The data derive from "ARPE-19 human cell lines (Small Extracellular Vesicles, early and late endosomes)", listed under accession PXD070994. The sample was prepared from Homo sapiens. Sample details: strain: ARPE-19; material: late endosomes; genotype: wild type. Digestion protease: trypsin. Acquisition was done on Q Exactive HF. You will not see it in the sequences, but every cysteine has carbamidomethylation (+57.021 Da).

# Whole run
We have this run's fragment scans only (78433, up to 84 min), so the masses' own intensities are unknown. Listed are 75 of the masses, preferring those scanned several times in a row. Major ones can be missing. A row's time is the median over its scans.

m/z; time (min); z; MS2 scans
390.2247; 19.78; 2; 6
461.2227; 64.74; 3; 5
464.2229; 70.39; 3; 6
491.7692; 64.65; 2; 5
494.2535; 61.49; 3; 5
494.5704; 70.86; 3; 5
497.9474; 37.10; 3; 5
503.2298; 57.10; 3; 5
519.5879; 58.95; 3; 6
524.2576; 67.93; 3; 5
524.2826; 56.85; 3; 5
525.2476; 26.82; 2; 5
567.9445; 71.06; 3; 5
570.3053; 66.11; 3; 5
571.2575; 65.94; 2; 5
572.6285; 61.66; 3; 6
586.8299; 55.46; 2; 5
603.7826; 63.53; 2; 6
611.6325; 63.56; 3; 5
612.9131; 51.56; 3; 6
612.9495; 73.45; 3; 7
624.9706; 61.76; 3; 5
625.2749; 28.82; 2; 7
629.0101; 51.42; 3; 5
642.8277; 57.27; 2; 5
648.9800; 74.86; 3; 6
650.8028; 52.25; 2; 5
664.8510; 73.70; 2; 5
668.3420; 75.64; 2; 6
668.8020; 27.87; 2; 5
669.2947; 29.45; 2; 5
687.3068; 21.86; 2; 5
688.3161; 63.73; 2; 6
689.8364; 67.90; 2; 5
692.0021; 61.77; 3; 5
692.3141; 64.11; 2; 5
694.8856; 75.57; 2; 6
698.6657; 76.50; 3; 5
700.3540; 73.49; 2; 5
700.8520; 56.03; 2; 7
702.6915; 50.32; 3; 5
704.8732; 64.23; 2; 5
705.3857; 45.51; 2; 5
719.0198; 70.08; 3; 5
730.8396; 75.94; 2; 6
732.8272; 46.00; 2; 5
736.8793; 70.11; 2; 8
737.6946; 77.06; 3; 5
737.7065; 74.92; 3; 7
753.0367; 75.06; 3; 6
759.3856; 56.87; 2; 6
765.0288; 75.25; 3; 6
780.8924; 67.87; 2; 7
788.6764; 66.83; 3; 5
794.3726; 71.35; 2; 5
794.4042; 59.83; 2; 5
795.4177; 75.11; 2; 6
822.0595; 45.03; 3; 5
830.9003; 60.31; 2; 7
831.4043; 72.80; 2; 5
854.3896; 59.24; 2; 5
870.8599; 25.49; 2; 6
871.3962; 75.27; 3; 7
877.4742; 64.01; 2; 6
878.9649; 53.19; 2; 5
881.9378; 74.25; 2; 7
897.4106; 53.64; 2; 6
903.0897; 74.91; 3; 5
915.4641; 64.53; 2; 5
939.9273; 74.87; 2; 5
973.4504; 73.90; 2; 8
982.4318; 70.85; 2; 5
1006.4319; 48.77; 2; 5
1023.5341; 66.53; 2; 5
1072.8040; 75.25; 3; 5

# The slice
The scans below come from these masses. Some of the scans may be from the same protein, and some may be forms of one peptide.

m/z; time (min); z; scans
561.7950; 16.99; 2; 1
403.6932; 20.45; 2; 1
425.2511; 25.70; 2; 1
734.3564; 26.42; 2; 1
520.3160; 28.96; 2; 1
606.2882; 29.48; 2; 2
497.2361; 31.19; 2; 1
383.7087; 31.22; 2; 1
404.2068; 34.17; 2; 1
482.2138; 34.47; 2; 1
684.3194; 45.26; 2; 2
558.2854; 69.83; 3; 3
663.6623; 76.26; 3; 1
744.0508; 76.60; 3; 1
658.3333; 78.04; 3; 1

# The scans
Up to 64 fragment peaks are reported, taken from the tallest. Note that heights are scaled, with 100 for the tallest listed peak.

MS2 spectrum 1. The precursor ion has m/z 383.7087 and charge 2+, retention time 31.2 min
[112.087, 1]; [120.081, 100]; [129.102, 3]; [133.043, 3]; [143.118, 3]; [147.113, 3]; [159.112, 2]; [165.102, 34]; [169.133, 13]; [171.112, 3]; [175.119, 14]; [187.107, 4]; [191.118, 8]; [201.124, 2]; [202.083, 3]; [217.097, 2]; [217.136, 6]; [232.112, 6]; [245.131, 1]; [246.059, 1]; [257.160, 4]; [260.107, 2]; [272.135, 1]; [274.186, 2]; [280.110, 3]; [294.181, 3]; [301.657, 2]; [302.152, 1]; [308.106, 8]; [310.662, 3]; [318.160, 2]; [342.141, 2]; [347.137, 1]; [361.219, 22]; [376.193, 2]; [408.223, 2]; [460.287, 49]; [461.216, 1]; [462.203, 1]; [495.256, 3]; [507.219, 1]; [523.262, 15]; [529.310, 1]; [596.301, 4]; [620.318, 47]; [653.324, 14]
Call: LGTSNFK
Est. probability: 95%
Not ruled out: -
Interpreted peaks: y1 = 147.113; y2 = 294.181; y3 = 408.223; y4 = 495.256; y5 = 596.301; y6 = 653.324; b2 = 171.112; y1-H2O = 129.102; y6-H2O²⁺ = 318.160; a2 = 143.118; imm F = 120.081

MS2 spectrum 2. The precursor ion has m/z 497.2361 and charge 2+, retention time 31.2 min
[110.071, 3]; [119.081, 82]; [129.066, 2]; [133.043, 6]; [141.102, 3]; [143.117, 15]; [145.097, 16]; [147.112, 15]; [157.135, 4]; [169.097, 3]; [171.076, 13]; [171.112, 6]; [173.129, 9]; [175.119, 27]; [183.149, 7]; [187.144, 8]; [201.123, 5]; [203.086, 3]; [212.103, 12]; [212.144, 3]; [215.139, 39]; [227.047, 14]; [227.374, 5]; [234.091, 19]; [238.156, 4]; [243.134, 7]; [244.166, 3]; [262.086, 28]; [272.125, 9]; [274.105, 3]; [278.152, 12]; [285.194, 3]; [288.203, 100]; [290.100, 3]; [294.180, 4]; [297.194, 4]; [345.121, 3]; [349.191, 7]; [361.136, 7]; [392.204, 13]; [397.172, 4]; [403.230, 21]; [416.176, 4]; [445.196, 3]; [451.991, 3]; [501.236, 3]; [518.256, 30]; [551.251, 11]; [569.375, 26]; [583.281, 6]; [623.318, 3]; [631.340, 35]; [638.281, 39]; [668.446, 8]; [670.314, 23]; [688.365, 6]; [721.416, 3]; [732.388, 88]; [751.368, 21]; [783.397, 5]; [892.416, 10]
Call: TCTLDDLR
Est. probability: 99%
Not ruled out: -
Interpreted peaks: y1 = 175.119; y2 = 288.203; y3 = 403.230; y4 = 518.256; y5 = 631.340; y6 = 732.388; y7 = 892.416; b2 = 262.086; b3-H2O = 345.121; a2 = 234.091; int TL-CO = 187.144; int TL = 215.139; imm C(cam) = 133.043

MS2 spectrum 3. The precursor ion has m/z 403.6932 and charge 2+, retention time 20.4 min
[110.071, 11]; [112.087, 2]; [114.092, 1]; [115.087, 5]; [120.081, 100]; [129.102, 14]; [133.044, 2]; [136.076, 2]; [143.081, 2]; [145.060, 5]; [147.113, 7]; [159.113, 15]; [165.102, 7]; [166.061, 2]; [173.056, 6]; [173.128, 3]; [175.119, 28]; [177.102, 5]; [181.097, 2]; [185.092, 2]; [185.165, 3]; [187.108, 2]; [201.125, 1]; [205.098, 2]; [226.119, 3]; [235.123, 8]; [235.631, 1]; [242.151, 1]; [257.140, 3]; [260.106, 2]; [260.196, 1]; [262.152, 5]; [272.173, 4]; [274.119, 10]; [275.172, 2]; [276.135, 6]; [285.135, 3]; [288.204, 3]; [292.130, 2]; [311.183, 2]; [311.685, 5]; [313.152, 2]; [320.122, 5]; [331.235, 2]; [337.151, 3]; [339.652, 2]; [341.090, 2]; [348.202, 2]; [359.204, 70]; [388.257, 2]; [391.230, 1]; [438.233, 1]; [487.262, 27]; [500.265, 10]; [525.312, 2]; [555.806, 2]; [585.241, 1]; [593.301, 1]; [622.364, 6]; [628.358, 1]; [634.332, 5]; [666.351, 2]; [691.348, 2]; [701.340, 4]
Call: DGFQPSR
Est. probability: 99%
Not ruled out: -
Interpreted peaks: y1 = 175.119; y2 = 262.152; y3 = 359.204; y4 = 487.262; y5 = 634.332; y6 = 691.348; b2 = 173.056; b3 = 320.122; a2 = 145.060; a3 = 292.130; int GF-CO = 177.102; int PS = 185.092; int GF = 205.098; int QP = 226.119; int FQ = 276.135; int QPS = 313.152; imm R-NH3 = 112.087; imm F = 120.081

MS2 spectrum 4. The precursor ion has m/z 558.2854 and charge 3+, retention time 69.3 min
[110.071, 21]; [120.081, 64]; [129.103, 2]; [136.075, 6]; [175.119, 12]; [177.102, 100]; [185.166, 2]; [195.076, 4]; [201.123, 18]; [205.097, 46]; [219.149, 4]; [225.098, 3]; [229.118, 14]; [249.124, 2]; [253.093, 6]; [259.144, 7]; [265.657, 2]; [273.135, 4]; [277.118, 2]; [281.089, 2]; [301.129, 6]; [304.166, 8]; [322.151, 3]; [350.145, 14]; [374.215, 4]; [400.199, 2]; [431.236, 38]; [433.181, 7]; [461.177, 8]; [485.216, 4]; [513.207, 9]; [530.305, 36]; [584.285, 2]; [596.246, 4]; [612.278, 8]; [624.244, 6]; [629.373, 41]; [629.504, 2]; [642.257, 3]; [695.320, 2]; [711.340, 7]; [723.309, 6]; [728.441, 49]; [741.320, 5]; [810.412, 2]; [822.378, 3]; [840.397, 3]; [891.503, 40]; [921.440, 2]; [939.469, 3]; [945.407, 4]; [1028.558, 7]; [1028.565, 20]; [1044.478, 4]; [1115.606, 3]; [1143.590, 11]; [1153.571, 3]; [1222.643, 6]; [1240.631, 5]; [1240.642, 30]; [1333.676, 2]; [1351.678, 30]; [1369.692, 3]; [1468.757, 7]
Call: GFVEPDHYVVVGAQR
Est. probability: 99%
Not ruled out: -
Interpreted peaks: y1 = 175.119; y3 = 374.215; y4 = 431.236; y5 = 530.305; y5²⁺ = 265.657; y6 = 629.373; y7 = 728.441; y8 = 891.503; y9 = 1028.565; y10 = 1143.590; y11 = 1240.642; y12 = 1369.692; y13 = 1468.757; b2 = 205.097; b3 = 304.166; b8 = 945.407; b9 = 1044.478; y11-H2O = 1222.643; y12-H2O = 1351.678; a2 = 177.102; int VE-CO = 201.123; int DH-CO = 225.098; int VE = 229.118; int DH = 253.093; int HY-CO = 273.135; int HY = 301.129; int PDH = 350.145; int HYV = 400.199; int PDHY = 513.207; int PDHYV = 612.278; imm H = 110.071; imm F = 120.081; imm Y = 136.075

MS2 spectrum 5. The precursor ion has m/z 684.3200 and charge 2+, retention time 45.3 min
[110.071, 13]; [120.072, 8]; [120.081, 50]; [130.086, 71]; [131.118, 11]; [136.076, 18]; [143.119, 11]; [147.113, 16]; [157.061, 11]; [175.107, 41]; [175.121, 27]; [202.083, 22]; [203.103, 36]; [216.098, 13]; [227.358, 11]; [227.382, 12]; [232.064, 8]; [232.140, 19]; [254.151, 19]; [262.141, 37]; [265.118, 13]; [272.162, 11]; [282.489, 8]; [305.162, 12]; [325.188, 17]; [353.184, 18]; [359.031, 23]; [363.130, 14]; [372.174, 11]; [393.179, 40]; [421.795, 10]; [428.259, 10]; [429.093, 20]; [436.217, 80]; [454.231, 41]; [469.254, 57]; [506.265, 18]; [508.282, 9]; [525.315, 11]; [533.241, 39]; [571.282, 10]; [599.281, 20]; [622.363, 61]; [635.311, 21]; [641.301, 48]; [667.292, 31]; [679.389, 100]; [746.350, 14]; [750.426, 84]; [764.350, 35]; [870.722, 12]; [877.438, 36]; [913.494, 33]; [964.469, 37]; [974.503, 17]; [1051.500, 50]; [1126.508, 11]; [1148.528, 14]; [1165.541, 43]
Call: TTNSSLEEIMDK
Est. probability: 99%
Not ruled out: -
Interpreted peaks: y1 = 147.113; y2 = 262.141; y3 = 393.179; y4 = 506.265; y5 = 635.311; y6 = 764.350; y7 = 877.438; y8 = 964.469; y9 = 1051.500; y10 = 1165.541; b2 = 203.103; y1-NH3 = 130.086; a2 = 175.107; int LEE = 372.174

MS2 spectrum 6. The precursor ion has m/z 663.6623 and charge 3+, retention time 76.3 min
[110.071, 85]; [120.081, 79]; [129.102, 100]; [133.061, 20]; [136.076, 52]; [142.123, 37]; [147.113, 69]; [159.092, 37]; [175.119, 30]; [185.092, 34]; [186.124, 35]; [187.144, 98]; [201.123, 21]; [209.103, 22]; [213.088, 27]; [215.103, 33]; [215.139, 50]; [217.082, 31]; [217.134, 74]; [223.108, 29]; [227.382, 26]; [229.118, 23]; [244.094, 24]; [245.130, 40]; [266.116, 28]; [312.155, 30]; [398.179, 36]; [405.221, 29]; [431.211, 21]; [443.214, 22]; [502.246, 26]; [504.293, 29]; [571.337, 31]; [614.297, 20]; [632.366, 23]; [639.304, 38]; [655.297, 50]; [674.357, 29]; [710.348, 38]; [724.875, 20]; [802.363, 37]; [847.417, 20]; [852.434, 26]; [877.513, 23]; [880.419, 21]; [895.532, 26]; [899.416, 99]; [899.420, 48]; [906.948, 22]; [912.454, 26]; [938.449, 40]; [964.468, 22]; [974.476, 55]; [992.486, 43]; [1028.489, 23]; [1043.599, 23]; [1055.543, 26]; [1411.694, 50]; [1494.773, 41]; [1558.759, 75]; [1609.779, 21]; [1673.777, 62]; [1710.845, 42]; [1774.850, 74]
Call: LTTDFGNAEKTDRFVM[Oxidation]K
Est. probability: 90%
Not ruled out: -
Interpreted peaks: y1 = 147.113; y7 = 912.454; y12 = 1411.694; y13 = 1558.759; y14 = 1673.777; y15 = 1774.850; y16²⁺ = 938.449; b2 = 215.139; b4 = 431.211; y1-H2O = 129.102; y13-CH4SO = 1494.773; y14-CH4SO = 1609.779; y15-CH4SO = 1710.845; b8-H2O = 802.363; a2 = 187.144; imm F = 120.081

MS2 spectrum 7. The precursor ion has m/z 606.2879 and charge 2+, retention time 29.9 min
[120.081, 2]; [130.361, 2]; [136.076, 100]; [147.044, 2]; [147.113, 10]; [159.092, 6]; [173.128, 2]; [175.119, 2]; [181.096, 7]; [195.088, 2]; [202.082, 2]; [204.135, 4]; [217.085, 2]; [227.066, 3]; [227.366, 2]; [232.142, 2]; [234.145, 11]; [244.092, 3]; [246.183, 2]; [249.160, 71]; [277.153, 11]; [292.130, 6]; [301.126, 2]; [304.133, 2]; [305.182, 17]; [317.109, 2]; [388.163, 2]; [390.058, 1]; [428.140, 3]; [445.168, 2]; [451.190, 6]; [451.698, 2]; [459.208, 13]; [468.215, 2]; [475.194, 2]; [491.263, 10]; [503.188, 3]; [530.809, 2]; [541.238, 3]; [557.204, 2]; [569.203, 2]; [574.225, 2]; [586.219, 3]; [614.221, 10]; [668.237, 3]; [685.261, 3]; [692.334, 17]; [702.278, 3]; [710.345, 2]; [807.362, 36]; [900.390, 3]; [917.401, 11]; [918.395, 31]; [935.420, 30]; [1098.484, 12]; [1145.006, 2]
Call: LYQDSNWASK
Est. probability: 99%
Not ruled out: -
Interpreted peaks: y1 = 147.113; y2 = 234.145; y3 = 305.182; y4 = 491.263; y6 = 692.334; y7 = 807.362; y8 = 935.420; y8²⁺ = 468.215; y9 = 1098.484; b2 = 277.153; y8-NH3 = 918.395; y8-H2O²⁺ = 459.208; y9-NH3²⁺ = 541.238; a2 = 249.160; int SN = 202.082; int QD = 244.092; int YQ = 292.130; int DSN = 317.109; int SNW = 388.163; int QDSN = 445.168; int DSNW = 503.188; imm Y = 136.076; imm W = 159.092

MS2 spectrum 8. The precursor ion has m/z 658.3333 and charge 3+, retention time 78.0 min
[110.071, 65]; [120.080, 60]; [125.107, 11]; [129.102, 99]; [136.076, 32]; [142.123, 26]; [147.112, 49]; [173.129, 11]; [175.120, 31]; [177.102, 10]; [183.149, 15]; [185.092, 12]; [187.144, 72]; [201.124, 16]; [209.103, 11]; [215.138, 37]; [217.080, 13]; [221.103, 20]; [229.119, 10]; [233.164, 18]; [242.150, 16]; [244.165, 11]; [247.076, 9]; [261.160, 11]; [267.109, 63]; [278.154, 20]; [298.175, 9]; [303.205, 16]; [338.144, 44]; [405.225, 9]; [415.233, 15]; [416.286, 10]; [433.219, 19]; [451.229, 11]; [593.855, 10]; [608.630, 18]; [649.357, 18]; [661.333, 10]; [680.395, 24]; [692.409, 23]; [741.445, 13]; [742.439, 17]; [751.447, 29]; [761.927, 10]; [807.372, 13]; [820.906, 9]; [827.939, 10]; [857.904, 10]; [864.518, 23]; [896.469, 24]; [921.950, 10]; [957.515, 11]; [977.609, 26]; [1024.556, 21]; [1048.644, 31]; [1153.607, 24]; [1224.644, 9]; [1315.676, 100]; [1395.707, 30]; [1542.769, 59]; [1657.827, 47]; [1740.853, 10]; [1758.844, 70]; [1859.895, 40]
Compared with scan 6, this peptide measures about 15.99 Da lighter. Shared peaks include scan 6's b2 and y1. Moved by the same mass: that scan's y7 to 896.469, y12 to 1395.707, y13 to 1542.769, y15 to 1758.844.
Call: LTTDFGNAEKTDRFVMK
Est. probability: 99%
Not ruled out: -
Interpreted peaks: y1 = 147.112; y2 = 278.154; y5 = 680.395; y7 = 896.469; y8 = 1024.556; y9 = 1153.607; y10 = 1224.644; y12 = 1395.707; y13 = 1542.769; y14 = 1657.827; y15 = 1758.844; y16 = 1859.895; b2 = 215.138; y1-H2O = 129.102; y11-NH3²⁺ = 661.333; y14-NH3²⁺ = 820.906; y15-H2O = 1740.853; y16-NH3²⁺ = 921.950; b3-H2O = 298.175; a2 = 187.144; imm F = 120.080
Another precursor seems to contribute: EHALLAYTLGVK (2+, m/z 657.87): b2 = 267.109; y3 = 303.205; b3 = 338.144; y4 = 416.286; b4 = 451.229; y8 = 864.518; y9 = 977.609; y10 = 1048.644

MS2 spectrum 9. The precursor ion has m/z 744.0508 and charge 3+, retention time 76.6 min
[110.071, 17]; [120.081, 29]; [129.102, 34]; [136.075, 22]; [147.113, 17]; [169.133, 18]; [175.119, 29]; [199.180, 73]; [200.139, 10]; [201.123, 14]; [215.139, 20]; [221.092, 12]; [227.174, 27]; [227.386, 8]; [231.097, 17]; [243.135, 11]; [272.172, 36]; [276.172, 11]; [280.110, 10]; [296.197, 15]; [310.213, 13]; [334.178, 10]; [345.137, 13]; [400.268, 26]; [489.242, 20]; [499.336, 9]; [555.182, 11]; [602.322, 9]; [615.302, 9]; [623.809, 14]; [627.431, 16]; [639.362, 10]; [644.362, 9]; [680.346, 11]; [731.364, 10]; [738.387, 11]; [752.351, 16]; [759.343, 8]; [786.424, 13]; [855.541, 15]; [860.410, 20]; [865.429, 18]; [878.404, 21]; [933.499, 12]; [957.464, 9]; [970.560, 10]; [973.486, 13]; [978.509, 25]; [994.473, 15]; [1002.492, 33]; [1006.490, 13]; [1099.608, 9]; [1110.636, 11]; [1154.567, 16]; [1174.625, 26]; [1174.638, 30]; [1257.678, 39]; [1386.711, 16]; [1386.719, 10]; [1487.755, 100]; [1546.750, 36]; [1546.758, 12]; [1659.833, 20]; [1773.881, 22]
Call: ILTENLCEGTEDLDKVKPR
Est. probability: 99%
Not ruled out: -
Interpreted peaks: y1 = 175.119; y2 = 272.172; y3 = 400.268; y4 = 499.336; y5 = 627.431; y7 = 855.541; y8 = 970.560; y9 = 1099.608; y11 = 1257.678; y12 = 1386.719; y13 = 1546.750; y14 = 1659.833; y15 = 1773.881; y17²⁺ = 1002.492; b2 = 227.174; b3-H2O = 310.213; a2 = 199.180
Another precursor seems to contribute: IATETDQIGSEIIEELGEQR (3+, m/z 744.37): y4 = 489.242; y5 = 602.322; y6 = 731.364; y7 = 860.410

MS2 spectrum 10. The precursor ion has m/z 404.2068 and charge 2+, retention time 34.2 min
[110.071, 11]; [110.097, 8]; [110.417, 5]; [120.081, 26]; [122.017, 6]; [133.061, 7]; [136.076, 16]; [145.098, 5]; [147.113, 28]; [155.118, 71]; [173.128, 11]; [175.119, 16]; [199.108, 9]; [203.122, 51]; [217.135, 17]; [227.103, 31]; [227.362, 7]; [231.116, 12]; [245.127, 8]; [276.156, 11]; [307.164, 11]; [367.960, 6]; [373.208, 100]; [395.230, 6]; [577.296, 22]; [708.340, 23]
Call: VMGFPEK
Est. probability: 99%
Not ruled out: -
Interpreted peaks: y1 = 147.113; y2 = 276.156; y3 = 373.208; y5 = 577.296; y6 = 708.340; b2 = 231.116; a2 = 203.122; int PE-CO = 199.108; int FP-CO = 217.135; int PE = 227.103; int FP = 245.127; imm F = 120.081

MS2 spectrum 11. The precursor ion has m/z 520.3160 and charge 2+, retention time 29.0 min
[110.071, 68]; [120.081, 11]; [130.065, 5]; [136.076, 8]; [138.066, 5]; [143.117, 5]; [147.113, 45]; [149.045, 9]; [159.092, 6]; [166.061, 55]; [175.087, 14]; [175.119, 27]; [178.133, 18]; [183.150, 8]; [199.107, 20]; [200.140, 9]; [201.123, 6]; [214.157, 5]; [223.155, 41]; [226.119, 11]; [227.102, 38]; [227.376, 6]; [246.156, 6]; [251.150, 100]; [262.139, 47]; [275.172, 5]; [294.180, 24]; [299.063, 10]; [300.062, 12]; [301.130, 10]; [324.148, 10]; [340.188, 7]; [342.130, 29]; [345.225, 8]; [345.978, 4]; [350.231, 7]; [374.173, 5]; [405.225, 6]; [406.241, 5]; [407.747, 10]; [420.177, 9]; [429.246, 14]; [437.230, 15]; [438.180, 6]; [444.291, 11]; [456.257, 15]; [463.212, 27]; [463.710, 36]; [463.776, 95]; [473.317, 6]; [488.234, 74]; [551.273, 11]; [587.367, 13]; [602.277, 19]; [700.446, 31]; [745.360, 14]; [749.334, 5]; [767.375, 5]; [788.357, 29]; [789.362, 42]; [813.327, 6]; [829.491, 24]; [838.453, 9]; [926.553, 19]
Call: IPELNKVAR
Est. probability: 99%
Not ruled out: -
Interpreted peaks: y1 = 175.119; y2 = 246.156; y3 = 345.225; y4 = 473.317; y5 = 587.367; y5²⁺ = 294.180; y6 = 700.446; y7 = 829.491; y8 = 926.553; y8²⁺ = 463.776; b3 = 340.188; y7-H2O²⁺ = 406.241; a2 = 183.150
Another precursor seems to contribute: LHWNPEDK (2+, m/z 519.75): y1 = 147.113; b2 = 251.150; y2 = 262.139; b3 = 437.230; y4 = 488.234; b4 = 551.273; y5 = 602.277; y6 = 788.357

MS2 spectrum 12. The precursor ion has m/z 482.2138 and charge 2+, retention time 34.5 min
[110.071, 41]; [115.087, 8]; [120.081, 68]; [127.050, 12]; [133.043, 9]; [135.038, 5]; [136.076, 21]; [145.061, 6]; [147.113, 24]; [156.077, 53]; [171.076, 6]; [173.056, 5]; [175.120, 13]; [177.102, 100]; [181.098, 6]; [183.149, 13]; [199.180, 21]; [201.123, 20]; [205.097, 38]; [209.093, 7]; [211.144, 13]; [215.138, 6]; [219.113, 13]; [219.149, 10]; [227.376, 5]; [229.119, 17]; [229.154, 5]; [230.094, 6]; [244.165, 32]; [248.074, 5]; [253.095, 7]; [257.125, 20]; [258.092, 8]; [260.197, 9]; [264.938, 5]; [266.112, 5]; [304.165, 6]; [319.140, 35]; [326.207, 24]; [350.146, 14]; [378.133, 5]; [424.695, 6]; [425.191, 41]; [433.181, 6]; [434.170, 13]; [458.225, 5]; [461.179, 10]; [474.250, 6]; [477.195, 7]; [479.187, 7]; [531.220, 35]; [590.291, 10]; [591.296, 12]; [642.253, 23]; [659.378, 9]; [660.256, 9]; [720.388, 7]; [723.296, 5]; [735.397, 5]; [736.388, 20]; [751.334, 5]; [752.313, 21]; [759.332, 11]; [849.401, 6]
Against scan 4, this peptide measures about 709.42 Da lighter. The peaks in common include scan 4's b2 and b3. Moved by the same mass: that scan's y9 to 319.140 (y2 here), y10 to 434.170 (y3 here), y11 to 531.220 (y4 here), y12 to 660.256 (y5 here), y13 to 759.332 (y6 here).
Call: GFVEPDHY
Est. probability: 98%
Not ruled out: -
Interpreted peaks: y2 = 319.140; y3 = 434.170; y4 = 531.220; y4²⁺ = 266.112; y5 = 660.256; y6 = 759.332; b2 = 205.097; b3 = 304.165; y5-H2O = 642.253; a2 = 177.102; int VE-CO = 201.123; int VE = 229.119; int DH = 253.095; int PDH = 350.146; int EPDH = 479.187; imm H = 110.071; imm F = 120.081; imm Y = 136.076

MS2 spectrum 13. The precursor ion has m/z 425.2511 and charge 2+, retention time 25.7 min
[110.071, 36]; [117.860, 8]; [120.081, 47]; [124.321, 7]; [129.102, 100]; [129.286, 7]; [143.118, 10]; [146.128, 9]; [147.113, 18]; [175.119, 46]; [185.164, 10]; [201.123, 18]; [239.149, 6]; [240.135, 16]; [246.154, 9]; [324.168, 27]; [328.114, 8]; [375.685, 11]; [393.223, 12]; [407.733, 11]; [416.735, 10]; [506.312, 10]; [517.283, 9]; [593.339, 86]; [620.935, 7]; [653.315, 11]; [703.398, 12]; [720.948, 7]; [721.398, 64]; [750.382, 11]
Call: KQSLFAR
Est. probability: 99%
Not ruled out: -
Interpreted peaks: y1 = 175.119; y2 = 246.154; y3 = 393.223; y4 = 506.312; y5 = 593.339; y6 = 721.398; b2-H2O = 239.149; b2-NH3 = 240.135; prec-NH3²⁺ = 416.735; int SL = 201.123; imm F = 120.081

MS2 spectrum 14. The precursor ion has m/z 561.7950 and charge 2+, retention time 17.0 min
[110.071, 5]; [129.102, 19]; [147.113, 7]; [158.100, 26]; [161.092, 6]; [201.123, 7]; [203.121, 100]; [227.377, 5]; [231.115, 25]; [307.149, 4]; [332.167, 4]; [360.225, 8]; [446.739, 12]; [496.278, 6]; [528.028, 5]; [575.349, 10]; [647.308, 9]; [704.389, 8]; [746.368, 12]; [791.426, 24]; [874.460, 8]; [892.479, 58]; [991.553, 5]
Call: MVTSESKNVK
Est. probability: 99%
Not ruled out: -
Interpreted peaks: y1 = 147.113; y3 = 360.225; y5 = 575.349; y6 = 704.389; y7 = 791.426; y8 = 892.479; y8²⁺ = 446.739; y9 = 991.553; y9²⁺ = 496.278; b2 = 231.115; b3 = 332.167; y1-H2O = 129.102; y8-H2O = 874.460; a2 = 203.121; int VT = 201.123

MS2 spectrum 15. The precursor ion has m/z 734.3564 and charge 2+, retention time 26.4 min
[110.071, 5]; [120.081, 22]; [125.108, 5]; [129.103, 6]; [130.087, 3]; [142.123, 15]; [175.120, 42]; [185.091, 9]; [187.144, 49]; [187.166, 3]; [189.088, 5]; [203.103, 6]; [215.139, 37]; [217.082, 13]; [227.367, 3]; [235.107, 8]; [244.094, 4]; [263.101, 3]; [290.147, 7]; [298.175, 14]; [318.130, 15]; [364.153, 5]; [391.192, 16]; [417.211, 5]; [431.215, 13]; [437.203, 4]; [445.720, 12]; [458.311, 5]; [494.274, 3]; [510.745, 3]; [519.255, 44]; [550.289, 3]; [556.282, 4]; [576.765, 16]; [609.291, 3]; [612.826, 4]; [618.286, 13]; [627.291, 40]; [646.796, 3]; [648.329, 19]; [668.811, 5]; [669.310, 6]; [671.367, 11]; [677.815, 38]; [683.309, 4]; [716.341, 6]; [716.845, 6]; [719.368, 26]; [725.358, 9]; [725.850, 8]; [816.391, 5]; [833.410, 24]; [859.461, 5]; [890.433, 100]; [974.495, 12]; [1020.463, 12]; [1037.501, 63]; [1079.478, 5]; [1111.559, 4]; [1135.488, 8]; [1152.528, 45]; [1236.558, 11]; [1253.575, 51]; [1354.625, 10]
Relative to scan 8, the neutral mass is about 505.28 Da lighter. Recurring here: scan 8's b2. Moved by the same mass: scan 8's y5 to 175.120 (y1 here), y7 to 391.192 (y3 here), y9 to 648.329 (y5 here), y10 to 719.368 (y6 here), y12 to 890.433 (y8 here).
Call: LTTDFGNAEKTDR
Est. probability: 99%
Not ruled out: -
Interpreted peaks: y1 = 175.120; y2 = 290.147; y3 = 391.192; y5 = 648.329; y6 = 719.368; y7 = 833.410; y7²⁺ = 417.211; y8 = 890.433; y8²⁺ = 445.720; y9 = 1037.501; y9²⁺ = 519.255; y10 = 1152.528; y10²⁺ = 576.765; y11 = 1253.575; y11²⁺ = 627.291; y12 = 1354.625; y12²⁺ = 677.815; b2 = 215.139; b4 = 431.215; y7-NH3 = 816.391; y8-NH3²⁺ = 437.203; y9-NH3²⁺ = 510.745; y11-NH3 = 1236.558; y11-H2O²⁺ = 618.286; y12-H2O²⁺ = 668.811; b3-H2O = 298.175; a2 = 187.144; prec-H2O²⁺ = 725.358; prec-NH3²⁺ = 725.850; int TT-H2O = 185.091; int TD-CO = 189.088; int TT = 203.103; int TD = 217.082; int DF-CO = 235.107; int DF = 263.101; int TTD = 318.130; int TDF = 364.153; imm F = 120.081; y12-H2O²⁺ iso1 = 669.310

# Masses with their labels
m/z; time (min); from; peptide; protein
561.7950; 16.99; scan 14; MVTSESKNVK; TFRC
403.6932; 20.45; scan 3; DGFQPSR; TFRC
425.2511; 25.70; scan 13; KQSLFAR; VPS13C
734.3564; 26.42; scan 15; LTTDFGNAEKTDR; TFRC
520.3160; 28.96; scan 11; IPELNKVAR; TFRC
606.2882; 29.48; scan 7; LYQDSNWASK; TFRC
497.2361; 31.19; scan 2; TCTLDDLR; VPS13C
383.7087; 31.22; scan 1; LGTSNFK; TFRC
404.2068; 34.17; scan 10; VMGFPEK; VPS13C
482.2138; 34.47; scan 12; GFVEPDHY; TFRC
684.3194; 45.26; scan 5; TTNSSLEEIMDK; VPS13C
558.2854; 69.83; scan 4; GFVEPDHYVVVGAQR; TFRC
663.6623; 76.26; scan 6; LTTDFGNAEKTDRFVM[Oxidation]K; TFRC
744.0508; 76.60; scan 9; ILTENLCEGTEDLDKVKPR; VPS13C
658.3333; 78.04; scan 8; LTTDFGNAEKTDRFVMK; TFRC

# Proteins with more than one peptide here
- Scans 1, 3, 4, 6, 7, 8, 11, 12, 14 and 15: 9 peptides of Transferrin receptor protein 1 (TFRC, P02786). These scans cover residues 365-374, 395-409, 440-446, 489-495, 522-531, 580-588 and 656-672 of its 760 residues.
- Scans 2, 5, 9, 10 and 13: 5 peptides of Intermembrane lipid transfer protein VPS13C (VPS13C, Q709C8). These scans cover residues 733-744, 1122-1128, 1366-1384, 1997-2004 and 2444-2450 of its 3753 residues.